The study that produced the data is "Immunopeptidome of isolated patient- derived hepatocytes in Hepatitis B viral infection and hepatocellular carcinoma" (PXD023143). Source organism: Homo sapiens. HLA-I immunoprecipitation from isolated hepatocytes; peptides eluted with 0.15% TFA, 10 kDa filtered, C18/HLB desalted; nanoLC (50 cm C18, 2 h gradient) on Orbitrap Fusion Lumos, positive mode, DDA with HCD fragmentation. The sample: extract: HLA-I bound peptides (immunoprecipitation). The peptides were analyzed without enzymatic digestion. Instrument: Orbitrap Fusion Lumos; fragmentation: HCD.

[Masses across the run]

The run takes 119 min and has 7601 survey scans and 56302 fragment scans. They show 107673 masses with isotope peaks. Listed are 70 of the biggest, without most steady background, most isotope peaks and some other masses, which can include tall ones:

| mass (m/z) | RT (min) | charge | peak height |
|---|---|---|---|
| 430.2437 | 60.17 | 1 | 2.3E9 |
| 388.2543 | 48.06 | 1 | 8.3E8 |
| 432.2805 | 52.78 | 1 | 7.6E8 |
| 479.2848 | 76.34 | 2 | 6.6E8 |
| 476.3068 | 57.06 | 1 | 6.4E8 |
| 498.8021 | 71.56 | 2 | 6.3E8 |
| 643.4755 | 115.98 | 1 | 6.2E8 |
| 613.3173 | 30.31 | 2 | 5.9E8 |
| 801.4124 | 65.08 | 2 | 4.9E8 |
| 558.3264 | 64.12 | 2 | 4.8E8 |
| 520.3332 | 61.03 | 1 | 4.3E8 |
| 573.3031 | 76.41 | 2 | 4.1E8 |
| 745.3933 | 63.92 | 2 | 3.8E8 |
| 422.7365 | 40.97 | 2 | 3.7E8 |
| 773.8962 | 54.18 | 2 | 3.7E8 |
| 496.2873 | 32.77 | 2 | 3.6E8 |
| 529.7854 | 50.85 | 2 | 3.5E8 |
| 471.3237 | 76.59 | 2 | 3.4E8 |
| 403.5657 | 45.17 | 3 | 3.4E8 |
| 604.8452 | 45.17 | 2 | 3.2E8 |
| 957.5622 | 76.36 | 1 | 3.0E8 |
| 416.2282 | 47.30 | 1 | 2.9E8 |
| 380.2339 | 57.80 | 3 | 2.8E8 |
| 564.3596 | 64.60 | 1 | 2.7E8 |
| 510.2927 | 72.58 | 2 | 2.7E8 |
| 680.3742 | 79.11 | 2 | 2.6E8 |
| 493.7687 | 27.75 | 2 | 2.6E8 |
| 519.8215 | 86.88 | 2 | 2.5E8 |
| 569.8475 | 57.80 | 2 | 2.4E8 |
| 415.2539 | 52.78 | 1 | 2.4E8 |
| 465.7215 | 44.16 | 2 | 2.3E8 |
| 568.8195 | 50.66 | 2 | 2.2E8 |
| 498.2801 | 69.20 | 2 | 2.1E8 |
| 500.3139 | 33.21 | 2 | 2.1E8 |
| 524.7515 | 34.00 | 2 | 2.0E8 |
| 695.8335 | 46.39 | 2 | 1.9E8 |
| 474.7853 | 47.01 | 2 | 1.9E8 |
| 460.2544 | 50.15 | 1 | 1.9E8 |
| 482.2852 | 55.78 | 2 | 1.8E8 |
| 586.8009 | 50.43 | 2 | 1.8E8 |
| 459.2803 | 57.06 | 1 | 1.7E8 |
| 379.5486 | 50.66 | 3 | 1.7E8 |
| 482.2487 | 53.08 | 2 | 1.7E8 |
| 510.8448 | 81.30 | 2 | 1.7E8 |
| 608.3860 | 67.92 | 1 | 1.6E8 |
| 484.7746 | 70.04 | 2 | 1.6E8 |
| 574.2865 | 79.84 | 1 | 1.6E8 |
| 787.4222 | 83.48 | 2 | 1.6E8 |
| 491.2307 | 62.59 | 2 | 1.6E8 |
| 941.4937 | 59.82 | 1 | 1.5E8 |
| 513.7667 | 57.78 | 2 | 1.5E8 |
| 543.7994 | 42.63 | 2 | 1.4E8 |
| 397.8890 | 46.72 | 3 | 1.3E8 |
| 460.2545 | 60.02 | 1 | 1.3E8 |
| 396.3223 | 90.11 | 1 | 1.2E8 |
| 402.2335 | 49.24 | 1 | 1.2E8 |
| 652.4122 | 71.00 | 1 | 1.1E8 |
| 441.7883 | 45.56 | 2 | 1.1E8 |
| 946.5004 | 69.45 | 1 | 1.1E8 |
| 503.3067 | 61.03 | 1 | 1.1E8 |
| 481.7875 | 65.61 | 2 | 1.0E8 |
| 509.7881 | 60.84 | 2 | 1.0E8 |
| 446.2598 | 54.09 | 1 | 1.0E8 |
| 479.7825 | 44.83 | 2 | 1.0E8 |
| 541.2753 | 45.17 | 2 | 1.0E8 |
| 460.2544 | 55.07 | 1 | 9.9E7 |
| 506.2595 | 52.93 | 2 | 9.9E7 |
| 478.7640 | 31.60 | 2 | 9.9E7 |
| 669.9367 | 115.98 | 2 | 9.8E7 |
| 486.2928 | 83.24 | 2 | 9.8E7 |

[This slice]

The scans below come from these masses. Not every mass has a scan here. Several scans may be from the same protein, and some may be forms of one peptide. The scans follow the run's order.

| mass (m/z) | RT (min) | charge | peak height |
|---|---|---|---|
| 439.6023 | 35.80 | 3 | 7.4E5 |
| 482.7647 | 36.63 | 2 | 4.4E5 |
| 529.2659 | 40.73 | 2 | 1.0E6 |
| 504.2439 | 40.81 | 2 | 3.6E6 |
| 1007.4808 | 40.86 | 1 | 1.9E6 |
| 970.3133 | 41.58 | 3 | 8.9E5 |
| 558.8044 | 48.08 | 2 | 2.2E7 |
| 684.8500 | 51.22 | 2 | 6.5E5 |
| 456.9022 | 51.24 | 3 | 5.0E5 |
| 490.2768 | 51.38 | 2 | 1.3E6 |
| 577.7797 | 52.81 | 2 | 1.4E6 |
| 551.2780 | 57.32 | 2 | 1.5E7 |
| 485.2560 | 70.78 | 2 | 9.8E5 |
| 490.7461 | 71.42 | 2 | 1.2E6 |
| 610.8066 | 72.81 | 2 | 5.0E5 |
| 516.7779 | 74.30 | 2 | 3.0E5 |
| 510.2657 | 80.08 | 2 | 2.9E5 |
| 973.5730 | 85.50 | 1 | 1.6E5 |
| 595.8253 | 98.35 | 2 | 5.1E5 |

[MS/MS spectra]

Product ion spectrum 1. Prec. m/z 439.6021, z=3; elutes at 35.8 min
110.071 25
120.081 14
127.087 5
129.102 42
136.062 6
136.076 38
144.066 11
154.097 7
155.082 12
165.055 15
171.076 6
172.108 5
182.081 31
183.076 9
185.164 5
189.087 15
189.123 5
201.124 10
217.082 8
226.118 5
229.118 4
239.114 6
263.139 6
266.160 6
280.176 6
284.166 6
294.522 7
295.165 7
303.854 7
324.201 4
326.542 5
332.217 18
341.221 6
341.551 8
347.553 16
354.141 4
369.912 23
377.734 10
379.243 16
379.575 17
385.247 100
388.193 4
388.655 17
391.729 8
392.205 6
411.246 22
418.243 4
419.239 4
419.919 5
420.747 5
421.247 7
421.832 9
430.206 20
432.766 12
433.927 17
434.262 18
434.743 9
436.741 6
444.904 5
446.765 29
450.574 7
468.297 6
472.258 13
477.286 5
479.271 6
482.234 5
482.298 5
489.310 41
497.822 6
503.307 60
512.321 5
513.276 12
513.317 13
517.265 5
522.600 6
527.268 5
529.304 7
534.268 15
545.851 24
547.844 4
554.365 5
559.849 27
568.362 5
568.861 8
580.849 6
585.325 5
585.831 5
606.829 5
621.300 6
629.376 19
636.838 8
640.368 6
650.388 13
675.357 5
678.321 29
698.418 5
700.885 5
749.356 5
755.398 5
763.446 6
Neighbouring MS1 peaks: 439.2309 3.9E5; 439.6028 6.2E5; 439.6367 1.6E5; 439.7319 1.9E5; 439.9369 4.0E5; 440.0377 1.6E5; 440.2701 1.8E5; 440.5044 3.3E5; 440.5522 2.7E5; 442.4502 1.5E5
Candidate: RLQRQRAILY (confidence 90%)
Peak labels:
182.08: y1
295.17: y2
763.45: y6
580.85: y9(2+)
568.36: b9(2+)
127.09: b2-NH3(2+)
411.25: b6-NH3(2+)
446.77: b7-NH3(2+)
503.31: b8-NH3(2+)
559.85: b9-NH3(2+)
433.93: prec-NH3(3+)
136.08: imm. Y
434.26: prec-NH3(3+) iso1

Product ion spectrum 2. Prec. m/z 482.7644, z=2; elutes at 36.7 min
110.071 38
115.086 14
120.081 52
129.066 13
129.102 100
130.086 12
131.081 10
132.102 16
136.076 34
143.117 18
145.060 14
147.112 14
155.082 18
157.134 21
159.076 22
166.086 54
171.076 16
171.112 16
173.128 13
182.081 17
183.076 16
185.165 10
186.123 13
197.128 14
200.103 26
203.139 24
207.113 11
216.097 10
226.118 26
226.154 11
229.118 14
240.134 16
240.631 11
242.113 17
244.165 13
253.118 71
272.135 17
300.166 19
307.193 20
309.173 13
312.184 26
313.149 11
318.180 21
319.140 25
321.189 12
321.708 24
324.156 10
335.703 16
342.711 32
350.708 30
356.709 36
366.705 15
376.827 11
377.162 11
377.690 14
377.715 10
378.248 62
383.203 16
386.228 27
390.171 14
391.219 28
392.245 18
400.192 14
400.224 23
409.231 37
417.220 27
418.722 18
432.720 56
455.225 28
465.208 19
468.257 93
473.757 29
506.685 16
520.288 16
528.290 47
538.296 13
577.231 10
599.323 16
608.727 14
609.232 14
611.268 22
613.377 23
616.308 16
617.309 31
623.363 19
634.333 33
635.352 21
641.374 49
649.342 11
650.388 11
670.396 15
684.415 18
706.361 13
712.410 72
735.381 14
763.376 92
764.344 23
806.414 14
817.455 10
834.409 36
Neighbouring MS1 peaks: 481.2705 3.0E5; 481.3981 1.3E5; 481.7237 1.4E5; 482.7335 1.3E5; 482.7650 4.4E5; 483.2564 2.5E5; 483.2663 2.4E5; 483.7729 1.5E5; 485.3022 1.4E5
Candidate: RDQKIASF (confidence 99%)
Peak labels:
166.09: y1
253.12: y2
324.16: y3
272.14: b2
400.19: b3
528.29: b4
641.37: b5
321.19: b5(2+)
712.41: b6
356.71: b6(2+)
400.22: b7(2+)
623.36: b5-H2O
312.18: b5-H2O(2+)
391.22: b7-H2O(2+)
613.38: a5
684.42: a6
473.76: prec-H2O(2+)
120.08: imm. F

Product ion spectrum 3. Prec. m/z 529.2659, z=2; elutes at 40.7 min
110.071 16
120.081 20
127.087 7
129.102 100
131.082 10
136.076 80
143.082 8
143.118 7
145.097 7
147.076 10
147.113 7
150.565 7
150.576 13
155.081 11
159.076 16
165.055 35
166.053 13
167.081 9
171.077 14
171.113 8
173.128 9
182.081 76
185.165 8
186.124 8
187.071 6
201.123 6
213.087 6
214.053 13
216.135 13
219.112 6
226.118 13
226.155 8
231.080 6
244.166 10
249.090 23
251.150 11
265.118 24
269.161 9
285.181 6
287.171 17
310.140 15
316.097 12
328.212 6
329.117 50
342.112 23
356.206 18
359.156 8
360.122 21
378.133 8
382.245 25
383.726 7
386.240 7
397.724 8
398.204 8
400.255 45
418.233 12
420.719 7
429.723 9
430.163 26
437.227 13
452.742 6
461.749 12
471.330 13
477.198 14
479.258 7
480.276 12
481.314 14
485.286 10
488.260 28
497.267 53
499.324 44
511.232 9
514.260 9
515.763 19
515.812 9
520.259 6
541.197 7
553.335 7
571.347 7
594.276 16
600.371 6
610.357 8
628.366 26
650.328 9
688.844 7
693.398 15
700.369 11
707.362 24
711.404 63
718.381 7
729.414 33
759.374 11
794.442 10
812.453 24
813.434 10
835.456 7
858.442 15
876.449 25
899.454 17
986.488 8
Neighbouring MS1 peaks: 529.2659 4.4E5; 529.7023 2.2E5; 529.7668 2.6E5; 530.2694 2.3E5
Candidate: ASKLVETM[Oxidation]Y (confidence 99%)
Peak labels:
182.08: y1
329.12: y2
430.16: y3
899.45: y7
986.49: y8
159.08: b2
287.17: b3
400.26: b4
499.32: b5
628.37: b6
729.41: b7
876.45: b8
265.12: y2-CH4SO
541.20: y4-H2O
594.28: y5-CH4SO
707.36: y6-CH4SO
835.46: y7-CH4SO
269.16: b3-H2O
382.25: b4-H2O
481.31: b5-H2O
610.36: b6-H2O
711.40: b7-H2O
356.21: b7-H2O(2+)
812.45: b8-CH4SO
858.44: b8-H2O
429.72: b8-H2O(2+)
131.08: a2
471.33: a5
600.37: a6
497.27: prec-CH4SO(2+)
520.26: prec-H2O(2+)
360.12: internal-ETM[Oxidation]-H2O
378.13: internal-ETM[Oxidation]
477.20: internal-VETM[Oxidation]
136.08: imm. Y

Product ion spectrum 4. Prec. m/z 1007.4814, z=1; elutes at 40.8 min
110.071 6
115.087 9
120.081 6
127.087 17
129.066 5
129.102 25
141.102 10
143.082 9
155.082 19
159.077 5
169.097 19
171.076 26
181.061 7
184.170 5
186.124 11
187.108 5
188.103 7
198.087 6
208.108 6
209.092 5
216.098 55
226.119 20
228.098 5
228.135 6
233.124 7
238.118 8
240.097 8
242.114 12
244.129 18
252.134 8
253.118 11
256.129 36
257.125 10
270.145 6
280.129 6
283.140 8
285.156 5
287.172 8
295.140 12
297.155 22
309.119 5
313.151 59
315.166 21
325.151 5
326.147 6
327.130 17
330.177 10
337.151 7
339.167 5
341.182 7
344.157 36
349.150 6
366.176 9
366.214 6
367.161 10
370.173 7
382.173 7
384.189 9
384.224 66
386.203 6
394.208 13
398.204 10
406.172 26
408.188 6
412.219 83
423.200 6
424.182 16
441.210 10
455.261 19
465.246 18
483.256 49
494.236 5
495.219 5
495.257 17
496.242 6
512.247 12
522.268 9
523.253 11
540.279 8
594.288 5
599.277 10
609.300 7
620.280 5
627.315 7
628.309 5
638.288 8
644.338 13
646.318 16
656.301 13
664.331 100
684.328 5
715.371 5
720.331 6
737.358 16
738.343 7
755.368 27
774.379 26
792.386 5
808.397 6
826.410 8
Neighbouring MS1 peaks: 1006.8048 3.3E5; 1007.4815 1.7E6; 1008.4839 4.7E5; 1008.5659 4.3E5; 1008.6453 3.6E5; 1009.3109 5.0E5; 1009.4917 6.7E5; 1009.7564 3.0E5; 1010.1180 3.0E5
Candidate: SQQPASGVAY (confidence 99%)
Peak labels:
253.12: y2
496.24: y5
664.33: y7
792.39: y8
216.10: b2
344.16: b3
441.21: b4
512.25: b5
599.28: b6
656.30: b7
755.37: b8
826.41: b9
646.32: y7-H2O
774.38: y8-H2O
494.24: b5-H2O
495.22: b5-NH3
638.29: b7-H2O
737.36: b8-H2O
738.34: b8-NH3
808.40: b9-H2O
188.10: a2
628.31: a7
226.12: internal-SGV-H2O
228.14: internal-GVA
238.12: internal-PAS-H2O
244.13: internal-SGV
256.13: internal-PAS
297.16: internal-QPA
313.15: internal-PASG
315.17: internal-ASGV
384.19: internal-QPAS
412.22: internal-PASGV
483.26: internal-PASGVA

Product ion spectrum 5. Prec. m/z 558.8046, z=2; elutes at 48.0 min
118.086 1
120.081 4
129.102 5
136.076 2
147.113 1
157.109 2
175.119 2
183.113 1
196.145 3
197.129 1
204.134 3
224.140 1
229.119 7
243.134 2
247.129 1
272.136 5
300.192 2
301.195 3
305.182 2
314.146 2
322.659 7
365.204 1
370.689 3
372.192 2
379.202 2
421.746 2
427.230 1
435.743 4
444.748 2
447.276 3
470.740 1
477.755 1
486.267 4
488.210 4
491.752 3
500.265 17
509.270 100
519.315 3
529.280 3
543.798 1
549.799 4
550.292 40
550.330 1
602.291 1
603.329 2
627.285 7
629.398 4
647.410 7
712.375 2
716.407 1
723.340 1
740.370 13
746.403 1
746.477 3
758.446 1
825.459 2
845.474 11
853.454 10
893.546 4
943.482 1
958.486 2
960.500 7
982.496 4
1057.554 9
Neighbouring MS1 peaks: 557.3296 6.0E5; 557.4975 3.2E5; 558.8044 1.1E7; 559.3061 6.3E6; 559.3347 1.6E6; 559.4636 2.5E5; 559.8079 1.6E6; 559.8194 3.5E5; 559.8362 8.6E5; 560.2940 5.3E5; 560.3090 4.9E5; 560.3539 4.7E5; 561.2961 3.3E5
Candidate: RDSERLLEV (confidence 99%)
Peak labels:
118.09: y1
247.13: y2
629.40: y5
758.45: y6
845.47: y7
960.50: y8
272.14: b2
488.21: b4
322.66: b5(2+)
379.20: b6(2+)
435.74: b7(2+)
500.27: b8(2+)
229.12: y2-H2O
943.48: y8-NH3
627.29: b5-NH3
314.15: b5-NH3(2+)
740.37: b6-NH3
370.69: b6-NH3(2+)
853.45: b7-NH3
427.23: b7-NH3(2+)
982.50: b8-NH3
491.75: b8-NH3(2+)
549.80: prec-H2O(2+)
550.29: prec-NH3(2+)
243.13: internal-LE
486.27: internal-SERL

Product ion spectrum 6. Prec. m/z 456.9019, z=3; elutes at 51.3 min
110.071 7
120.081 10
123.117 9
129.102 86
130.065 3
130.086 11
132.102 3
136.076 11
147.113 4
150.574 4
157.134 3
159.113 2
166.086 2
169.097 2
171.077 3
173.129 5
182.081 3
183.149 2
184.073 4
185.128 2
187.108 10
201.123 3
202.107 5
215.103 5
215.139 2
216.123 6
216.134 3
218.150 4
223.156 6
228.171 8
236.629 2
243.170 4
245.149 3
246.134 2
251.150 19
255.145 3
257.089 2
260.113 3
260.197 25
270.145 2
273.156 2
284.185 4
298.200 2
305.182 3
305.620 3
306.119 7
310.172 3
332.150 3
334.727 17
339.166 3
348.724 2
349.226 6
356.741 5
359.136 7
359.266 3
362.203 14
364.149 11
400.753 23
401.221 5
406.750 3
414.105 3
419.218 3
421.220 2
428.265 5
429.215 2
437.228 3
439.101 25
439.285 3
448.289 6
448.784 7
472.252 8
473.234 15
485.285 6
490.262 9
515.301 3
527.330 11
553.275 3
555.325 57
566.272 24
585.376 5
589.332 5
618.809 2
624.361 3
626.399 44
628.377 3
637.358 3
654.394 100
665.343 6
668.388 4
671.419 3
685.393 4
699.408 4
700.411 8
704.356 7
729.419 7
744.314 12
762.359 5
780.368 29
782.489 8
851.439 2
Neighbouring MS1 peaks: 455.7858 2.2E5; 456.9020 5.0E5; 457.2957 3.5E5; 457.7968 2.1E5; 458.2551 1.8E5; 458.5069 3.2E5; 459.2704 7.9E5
Candidate: HLWEVDVQGSKA (confidence 99%)
Peak labels:
218.15: y2
305.18: y3
362.20: y4
490.26: y5
589.33: y6
704.36: y7
251.15: b2
437.23: b3
566.27: b4
665.34: b5
780.37: b6
201.12: y2-NH3
472.25: y5-H2O
473.23: y5-NH3
236.63: y5-H2O(2+)
419.22: b3-H2O
762.36: b6-H2O
223.16: a2
110.07: imm. H

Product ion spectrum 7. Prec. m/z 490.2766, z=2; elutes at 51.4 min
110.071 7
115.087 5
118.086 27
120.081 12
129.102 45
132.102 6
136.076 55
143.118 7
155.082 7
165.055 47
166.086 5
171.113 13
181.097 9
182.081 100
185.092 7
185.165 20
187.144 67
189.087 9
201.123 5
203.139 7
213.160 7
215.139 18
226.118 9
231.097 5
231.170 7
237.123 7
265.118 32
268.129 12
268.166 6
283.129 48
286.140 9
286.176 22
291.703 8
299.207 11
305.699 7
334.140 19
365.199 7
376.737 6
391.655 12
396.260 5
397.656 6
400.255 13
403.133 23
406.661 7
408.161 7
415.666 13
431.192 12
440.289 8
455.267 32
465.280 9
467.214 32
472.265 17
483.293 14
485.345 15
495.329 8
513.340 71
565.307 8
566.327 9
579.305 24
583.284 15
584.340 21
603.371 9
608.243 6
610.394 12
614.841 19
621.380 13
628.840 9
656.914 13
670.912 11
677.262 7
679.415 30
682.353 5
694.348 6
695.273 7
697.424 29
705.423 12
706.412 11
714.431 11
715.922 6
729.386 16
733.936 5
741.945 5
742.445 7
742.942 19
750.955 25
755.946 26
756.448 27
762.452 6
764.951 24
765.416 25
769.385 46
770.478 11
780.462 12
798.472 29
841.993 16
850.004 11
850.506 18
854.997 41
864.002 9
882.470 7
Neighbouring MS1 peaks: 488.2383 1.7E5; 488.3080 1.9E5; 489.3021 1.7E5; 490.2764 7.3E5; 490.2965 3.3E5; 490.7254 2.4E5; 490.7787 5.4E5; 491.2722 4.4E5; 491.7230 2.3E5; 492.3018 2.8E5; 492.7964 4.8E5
Candidate: TLKGLPSTY (confidence 99%)
Peak labels:
182.08: y1
283.13: y2
467.21: y4
765.42: y7
215.14: b2
400.26: b4
513.34: b5
610.39: b6
305.70: b6(2+)
697.42: b7
798.47: b8
265.12: y2-H2O
495.33: b5-H2O
679.42: b7-H2O
780.46: b8-H2O
187.14: a2
485.35: a5
770.48: a8
268.13: internal-PST-H2O
268.17: internal-GLP
286.14: internal-PST
299.21: internal-LKG
396.26: internal-KGLP
136.08: imm. Y
Likely interfering peptide: VLSVSSRSF, 2+, precursor 491.27. Ions: y1 166.09, b2 213.16, y5 583.28, y6 682.35, y7 769.39, y8 882.47

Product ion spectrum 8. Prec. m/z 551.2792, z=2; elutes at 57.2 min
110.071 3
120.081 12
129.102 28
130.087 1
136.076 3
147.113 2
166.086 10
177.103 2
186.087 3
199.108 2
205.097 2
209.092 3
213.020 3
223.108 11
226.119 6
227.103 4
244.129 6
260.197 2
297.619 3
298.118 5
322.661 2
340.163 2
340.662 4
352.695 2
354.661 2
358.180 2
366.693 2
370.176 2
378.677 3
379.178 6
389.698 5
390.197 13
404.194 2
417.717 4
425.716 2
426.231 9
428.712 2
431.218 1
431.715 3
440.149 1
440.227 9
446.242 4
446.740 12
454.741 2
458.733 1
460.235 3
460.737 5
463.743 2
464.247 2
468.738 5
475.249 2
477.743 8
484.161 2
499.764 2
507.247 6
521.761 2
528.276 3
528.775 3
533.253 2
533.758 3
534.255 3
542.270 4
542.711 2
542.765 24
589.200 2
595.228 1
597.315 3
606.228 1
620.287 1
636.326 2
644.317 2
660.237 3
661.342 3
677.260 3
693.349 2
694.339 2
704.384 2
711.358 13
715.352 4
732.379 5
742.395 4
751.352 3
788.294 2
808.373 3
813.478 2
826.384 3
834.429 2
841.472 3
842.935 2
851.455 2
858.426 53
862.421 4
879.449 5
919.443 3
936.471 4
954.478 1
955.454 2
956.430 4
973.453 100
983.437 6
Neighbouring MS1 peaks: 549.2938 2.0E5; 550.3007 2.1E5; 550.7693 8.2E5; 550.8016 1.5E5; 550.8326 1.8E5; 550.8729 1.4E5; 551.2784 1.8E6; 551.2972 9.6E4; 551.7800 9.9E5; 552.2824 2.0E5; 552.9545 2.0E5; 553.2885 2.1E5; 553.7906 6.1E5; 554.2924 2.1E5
Candidate: KDFNRAFGF (confidence 99%)
Peak labels:
166.09: y1
223.11: y2
370.18: y3
597.32: y5
711.36: y6
858.43: y7
973.45: y8
244.13: b2
661.34: b5
732.38: b6
366.69: b6(2+)
879.45: b7
440.23: b7(2+)
936.47: b8
468.74: b8(2+)
205.10: y2-H2O
956.43: y8-NH3
226.12: b2-H2O
227.10: b2-NH3
644.32: b5-NH3
322.66: b5-NH3(2+)
715.35: b6-NH3
358.18: b6-NH3(2+)
862.42: b7-NH3
431.22: b7-H2O(2+)
431.72: b7-NH3(2+)
919.44: b8-NH3
704.38: a6
851.46: a7
542.27: prec-H2O(2+)
542.77: prec-NH3(2+)
120.08: imm. F

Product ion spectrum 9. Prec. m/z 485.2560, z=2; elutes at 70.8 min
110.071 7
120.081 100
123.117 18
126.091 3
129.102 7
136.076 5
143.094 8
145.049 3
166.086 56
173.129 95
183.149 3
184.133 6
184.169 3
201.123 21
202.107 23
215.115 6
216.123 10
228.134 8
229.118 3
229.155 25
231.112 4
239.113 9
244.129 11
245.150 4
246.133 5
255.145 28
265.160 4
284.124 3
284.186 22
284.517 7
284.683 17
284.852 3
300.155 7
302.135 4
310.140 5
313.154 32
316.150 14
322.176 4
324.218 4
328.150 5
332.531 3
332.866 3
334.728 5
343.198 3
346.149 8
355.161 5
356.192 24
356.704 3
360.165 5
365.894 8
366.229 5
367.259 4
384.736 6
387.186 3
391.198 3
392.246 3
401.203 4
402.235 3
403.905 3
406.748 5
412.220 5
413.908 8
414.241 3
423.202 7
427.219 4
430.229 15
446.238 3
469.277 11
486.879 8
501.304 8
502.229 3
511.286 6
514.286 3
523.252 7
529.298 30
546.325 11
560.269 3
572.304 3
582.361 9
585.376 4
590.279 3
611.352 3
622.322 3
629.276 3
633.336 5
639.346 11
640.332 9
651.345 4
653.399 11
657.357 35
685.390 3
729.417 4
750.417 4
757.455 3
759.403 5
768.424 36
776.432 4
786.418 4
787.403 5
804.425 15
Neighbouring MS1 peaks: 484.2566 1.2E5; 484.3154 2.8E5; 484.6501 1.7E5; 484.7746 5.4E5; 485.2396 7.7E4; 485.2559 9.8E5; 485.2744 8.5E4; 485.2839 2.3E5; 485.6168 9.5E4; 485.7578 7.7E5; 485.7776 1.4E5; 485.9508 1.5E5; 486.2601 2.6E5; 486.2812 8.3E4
Candidate: KDSVVQFF (confidence 99%)
Peak labels:
166.09: y1
313.15: y2
639.35: y5
244.13: b2
430.23: b4
529.30: b5
657.36: b6
804.43: b7
423.20: y3-H2O
523.25: y4-NH3
622.32: y5-NH3
412.22: b4-H2O
511.29: b5-H2O
640.33: b6-NH3
786.42: b7-H2O
787.40: b7-NH3
402.24: a4
501.30: a5
776.43: a7
284.12: internal-DSV-H2O
302.14: internal-DSV
401.20: internal-DSVV
120.08: imm. F

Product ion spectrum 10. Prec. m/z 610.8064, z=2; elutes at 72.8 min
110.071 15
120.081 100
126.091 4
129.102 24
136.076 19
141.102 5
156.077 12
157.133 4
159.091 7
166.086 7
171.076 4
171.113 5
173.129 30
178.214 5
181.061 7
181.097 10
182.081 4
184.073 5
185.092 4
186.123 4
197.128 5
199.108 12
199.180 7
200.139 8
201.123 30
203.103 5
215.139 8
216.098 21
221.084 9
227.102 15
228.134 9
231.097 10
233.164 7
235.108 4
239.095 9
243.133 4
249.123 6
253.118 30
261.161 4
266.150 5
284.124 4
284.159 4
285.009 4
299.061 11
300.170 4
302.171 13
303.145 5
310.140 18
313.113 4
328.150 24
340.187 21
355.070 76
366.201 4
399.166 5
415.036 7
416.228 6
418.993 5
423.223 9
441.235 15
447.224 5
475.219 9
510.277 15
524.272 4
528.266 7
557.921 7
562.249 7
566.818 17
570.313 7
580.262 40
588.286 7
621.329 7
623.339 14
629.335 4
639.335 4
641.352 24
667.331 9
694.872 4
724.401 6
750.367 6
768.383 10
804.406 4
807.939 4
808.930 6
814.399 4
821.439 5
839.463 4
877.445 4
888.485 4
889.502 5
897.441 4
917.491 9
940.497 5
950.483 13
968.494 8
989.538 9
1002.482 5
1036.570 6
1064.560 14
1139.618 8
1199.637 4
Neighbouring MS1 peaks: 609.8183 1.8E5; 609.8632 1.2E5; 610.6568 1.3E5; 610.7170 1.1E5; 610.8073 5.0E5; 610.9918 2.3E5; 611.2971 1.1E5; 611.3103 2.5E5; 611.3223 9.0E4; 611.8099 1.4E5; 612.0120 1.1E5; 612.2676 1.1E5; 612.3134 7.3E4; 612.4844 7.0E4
Candidate: TVTPELPTEFS (confidence 95%)
Peak labels:
253.12: y2
580.26: y5
201.12: b2
302.17: b3
528.27: b5
641.35: b6
968.49: b9
235.11: y2-H2O
562.25: y5-H2O
1002.48: y9-H2O
284.16: b3-H2O
623.34: b6-H2O
821.44: b8-H2O
950.48: b9-H2O
173.13: a2
940.50: a9
310.14: internal-TPE-H2O
328.15: internal-TPE
340.19: internal-PEL
441.24: internal-TPEL
475.22: internal-PTEF
667.33: internal-PELPTE
120.08: imm. F

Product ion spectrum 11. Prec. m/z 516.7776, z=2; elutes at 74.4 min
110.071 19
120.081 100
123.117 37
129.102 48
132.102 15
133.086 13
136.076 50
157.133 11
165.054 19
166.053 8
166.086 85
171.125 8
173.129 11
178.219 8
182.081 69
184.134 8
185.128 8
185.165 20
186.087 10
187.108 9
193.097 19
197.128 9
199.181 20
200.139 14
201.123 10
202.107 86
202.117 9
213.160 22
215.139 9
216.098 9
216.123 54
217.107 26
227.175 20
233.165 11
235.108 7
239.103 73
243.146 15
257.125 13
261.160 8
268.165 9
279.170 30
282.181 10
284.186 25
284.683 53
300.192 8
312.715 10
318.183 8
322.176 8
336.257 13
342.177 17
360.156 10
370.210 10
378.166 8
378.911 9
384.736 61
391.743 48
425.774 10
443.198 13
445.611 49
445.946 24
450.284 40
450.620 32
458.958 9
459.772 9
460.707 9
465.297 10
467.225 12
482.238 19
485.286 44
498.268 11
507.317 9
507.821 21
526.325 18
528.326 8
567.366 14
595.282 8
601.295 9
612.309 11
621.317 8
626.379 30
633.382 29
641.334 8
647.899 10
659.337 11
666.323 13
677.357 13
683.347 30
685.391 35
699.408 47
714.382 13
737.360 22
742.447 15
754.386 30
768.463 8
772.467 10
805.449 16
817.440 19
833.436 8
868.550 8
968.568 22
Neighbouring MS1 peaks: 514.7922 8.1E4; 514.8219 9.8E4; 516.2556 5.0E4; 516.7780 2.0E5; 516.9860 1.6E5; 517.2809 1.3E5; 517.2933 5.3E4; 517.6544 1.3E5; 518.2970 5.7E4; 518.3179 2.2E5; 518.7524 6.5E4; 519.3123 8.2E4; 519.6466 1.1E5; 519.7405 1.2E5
Candidate: AQQGLNAALF (confidence 99%)
Peak labels:
166.09: y1
279.17: y2
498.27: b5
612.31: b6
683.35: b7
754.39: b8
261.16: y2-H2O
595.28: b6-NH3
666.32: b7-NH3
737.36: b8-NH3
120.08: imm. F

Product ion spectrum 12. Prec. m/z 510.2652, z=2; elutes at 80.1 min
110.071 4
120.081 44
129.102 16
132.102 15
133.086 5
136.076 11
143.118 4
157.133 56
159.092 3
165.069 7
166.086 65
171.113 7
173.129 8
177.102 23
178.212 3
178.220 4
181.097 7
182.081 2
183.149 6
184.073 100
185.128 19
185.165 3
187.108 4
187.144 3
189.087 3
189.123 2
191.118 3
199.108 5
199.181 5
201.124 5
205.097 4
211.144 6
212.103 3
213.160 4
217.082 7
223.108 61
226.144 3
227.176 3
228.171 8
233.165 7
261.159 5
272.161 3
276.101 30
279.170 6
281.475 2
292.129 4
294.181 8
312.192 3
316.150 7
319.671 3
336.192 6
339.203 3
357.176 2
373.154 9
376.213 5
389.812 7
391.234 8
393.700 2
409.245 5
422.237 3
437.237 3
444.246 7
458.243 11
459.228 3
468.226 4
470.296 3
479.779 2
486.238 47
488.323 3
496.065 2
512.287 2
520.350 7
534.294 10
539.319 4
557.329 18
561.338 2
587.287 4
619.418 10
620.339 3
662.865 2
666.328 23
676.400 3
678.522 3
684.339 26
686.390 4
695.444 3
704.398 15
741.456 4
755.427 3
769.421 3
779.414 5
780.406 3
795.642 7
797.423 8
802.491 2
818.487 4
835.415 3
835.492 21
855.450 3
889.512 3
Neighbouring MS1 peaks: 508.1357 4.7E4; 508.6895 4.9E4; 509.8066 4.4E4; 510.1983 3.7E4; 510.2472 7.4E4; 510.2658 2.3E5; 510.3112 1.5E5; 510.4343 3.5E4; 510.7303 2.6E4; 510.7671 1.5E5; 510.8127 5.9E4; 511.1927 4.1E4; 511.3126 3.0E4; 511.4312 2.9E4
Candidate: M[Oxidation]QPIPTIGF (confidence 99%)
Peak labels:
166.09: y1
223.11: y2
336.19: y3
437.24: y4
534.29: y5
276.10: b2
373.15: b3
486.24: b4
684.34: b6
797.42: b7
205.10: y2-H2O
212.10: b2-CH4SO
422.24: b4-CH4SO
468.23: b4-H2O
620.34: b6-CH4SO
666.33: b6-H2O
779.41: b7-H2O
458.24: a4
294.18: internal-IPT-H2O
312.19: internal-IPT
339.20: internal-QPI
409.25: internal-PIPT
120.08: imm. F
Likely interfering peptide: ALSEVKLFI, 2+, precursor 510.31. Ions: y1 132.10, b2 185.13, b3 272.16, y2 279.17, y4 520.35, y5 619.42, b7 741.46, y7 835.49

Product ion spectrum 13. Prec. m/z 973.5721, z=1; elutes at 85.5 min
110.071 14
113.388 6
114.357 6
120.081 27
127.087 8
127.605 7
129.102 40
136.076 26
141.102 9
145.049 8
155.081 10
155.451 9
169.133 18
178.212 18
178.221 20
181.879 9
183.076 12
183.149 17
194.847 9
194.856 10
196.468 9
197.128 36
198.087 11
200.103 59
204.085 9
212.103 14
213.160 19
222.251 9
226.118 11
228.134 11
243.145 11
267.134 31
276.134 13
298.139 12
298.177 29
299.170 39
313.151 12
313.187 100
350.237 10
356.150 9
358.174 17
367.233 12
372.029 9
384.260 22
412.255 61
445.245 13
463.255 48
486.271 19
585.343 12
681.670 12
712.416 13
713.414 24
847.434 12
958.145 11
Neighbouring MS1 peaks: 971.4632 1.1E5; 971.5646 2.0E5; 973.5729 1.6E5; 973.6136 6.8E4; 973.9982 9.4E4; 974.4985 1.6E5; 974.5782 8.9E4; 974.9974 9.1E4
Candidate: AQIVVPVTF (confidence 98%)
Peak labels:
267.13: y2
463.26: y4
200.10: b2
313.19: b3
412.26: b4
445.25: y4-H2O
384.26: a4
298.18: internal-PVT
120.08: imm. F

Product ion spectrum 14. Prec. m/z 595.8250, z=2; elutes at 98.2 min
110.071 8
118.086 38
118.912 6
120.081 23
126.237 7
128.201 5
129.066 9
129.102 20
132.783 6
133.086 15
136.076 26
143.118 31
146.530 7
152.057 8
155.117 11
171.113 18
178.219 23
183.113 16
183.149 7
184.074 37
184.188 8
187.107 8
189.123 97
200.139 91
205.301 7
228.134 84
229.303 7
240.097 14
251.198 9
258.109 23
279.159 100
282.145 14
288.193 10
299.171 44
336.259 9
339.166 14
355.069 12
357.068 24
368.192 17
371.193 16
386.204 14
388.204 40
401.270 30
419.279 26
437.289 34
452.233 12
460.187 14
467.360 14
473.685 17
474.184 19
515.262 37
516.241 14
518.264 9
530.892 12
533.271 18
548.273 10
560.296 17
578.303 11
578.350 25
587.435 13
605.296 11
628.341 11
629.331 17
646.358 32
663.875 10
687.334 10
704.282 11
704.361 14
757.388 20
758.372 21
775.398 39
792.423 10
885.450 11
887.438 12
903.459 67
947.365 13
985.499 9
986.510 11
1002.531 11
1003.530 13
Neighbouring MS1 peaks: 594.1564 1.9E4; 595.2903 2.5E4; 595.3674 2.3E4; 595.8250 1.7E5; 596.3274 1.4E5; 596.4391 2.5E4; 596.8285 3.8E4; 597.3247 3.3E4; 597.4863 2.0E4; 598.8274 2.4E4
Candidate: NLASFIEQVAV (confidence 99%)
Peak labels:
118.09: y1
189.12: y2
288.19: y3
228.13: b2
299.17: b3
386.20: b4
533.27: b5
646.36: b6
775.40: b7
903.46: b8
1002.53: b9
171.11: y2-H2O
282.15: b3-NH3
368.19: b4-H2O
515.26: b5-H2O
516.24: b5-NH3
628.34: b6-H2O
629.33: b6-NH3
757.39: b7-H2O
758.37: b7-NH3
885.45: b8-H2O
985.50: b9-NH3
200.14: a2
240.10: internal-EQ-H2O
258.11: internal-EQ
371.19: internal-IEQ
518.26: internal-FIEQ
120.08: imm. F
986.51: b9-NH3 iso1
1003.53: b9 iso1

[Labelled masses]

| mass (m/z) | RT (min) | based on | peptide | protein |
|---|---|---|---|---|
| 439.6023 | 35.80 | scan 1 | RLQRQRAILY | RPL7A |
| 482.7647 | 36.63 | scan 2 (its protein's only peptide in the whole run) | RDQKIASF | ZBTB10 (rests on one peptide) |
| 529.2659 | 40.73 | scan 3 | ASKLVETM[Oxidation]Y | TMEM135 |
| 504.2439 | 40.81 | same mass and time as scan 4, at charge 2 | SQQPASGVAY | ZFR |
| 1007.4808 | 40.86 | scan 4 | SQQPASGVAY | ZFR |
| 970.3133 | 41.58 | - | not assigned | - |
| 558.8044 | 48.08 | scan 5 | RDSERLLEV | ASL |
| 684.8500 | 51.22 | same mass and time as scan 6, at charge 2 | HLWEVDVQGSKA | ASL |
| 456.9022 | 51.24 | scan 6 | HLWEVDVQGSKA | ASL |
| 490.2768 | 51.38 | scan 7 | TLKGLPSTY | ASL |
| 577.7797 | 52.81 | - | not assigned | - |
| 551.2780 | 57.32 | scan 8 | KDFNRAFGF | PCBD1 |
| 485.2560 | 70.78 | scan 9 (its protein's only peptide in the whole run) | KDSVVQFF | ADAMTSL3 (rests on one peptide) |
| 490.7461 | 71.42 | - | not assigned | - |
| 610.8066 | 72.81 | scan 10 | TVTPELPTEFS | TMEM135 |
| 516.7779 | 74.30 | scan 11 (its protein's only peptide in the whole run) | AQQGLNAALF | EIF5B (rests on one peptide) |
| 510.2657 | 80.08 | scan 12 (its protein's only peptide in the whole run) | M[Oxidation]QPIPTIGF | TRIM23 (rests on one peptide) |
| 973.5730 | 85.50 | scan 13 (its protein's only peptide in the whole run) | AQIVVPVTF | ZNF343 (rests on one peptide) |
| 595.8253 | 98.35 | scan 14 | NLASFIEQVAV | PCBD1 |

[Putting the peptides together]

- Scans 3 and 10: 2 peptides of Transmembrane protein 135 (TMEM135, Q86UB9). These scans cover residues 354-362 and 448-458 of its 458 residues.
- Scans 5, 6 and 7: 3 peptides of Argininosuccinate lyase (ASL, P04424). These scans cover residues 33-44, 182-190 and 313-321 of its 464 residues.
- Scans 8 and 14: 2 peptides of Pterin-4-alpha-carbinolamine dehydratase (PCBD1, P61457). These scans cover residues 41-49 and 91-101 of its 104 residues.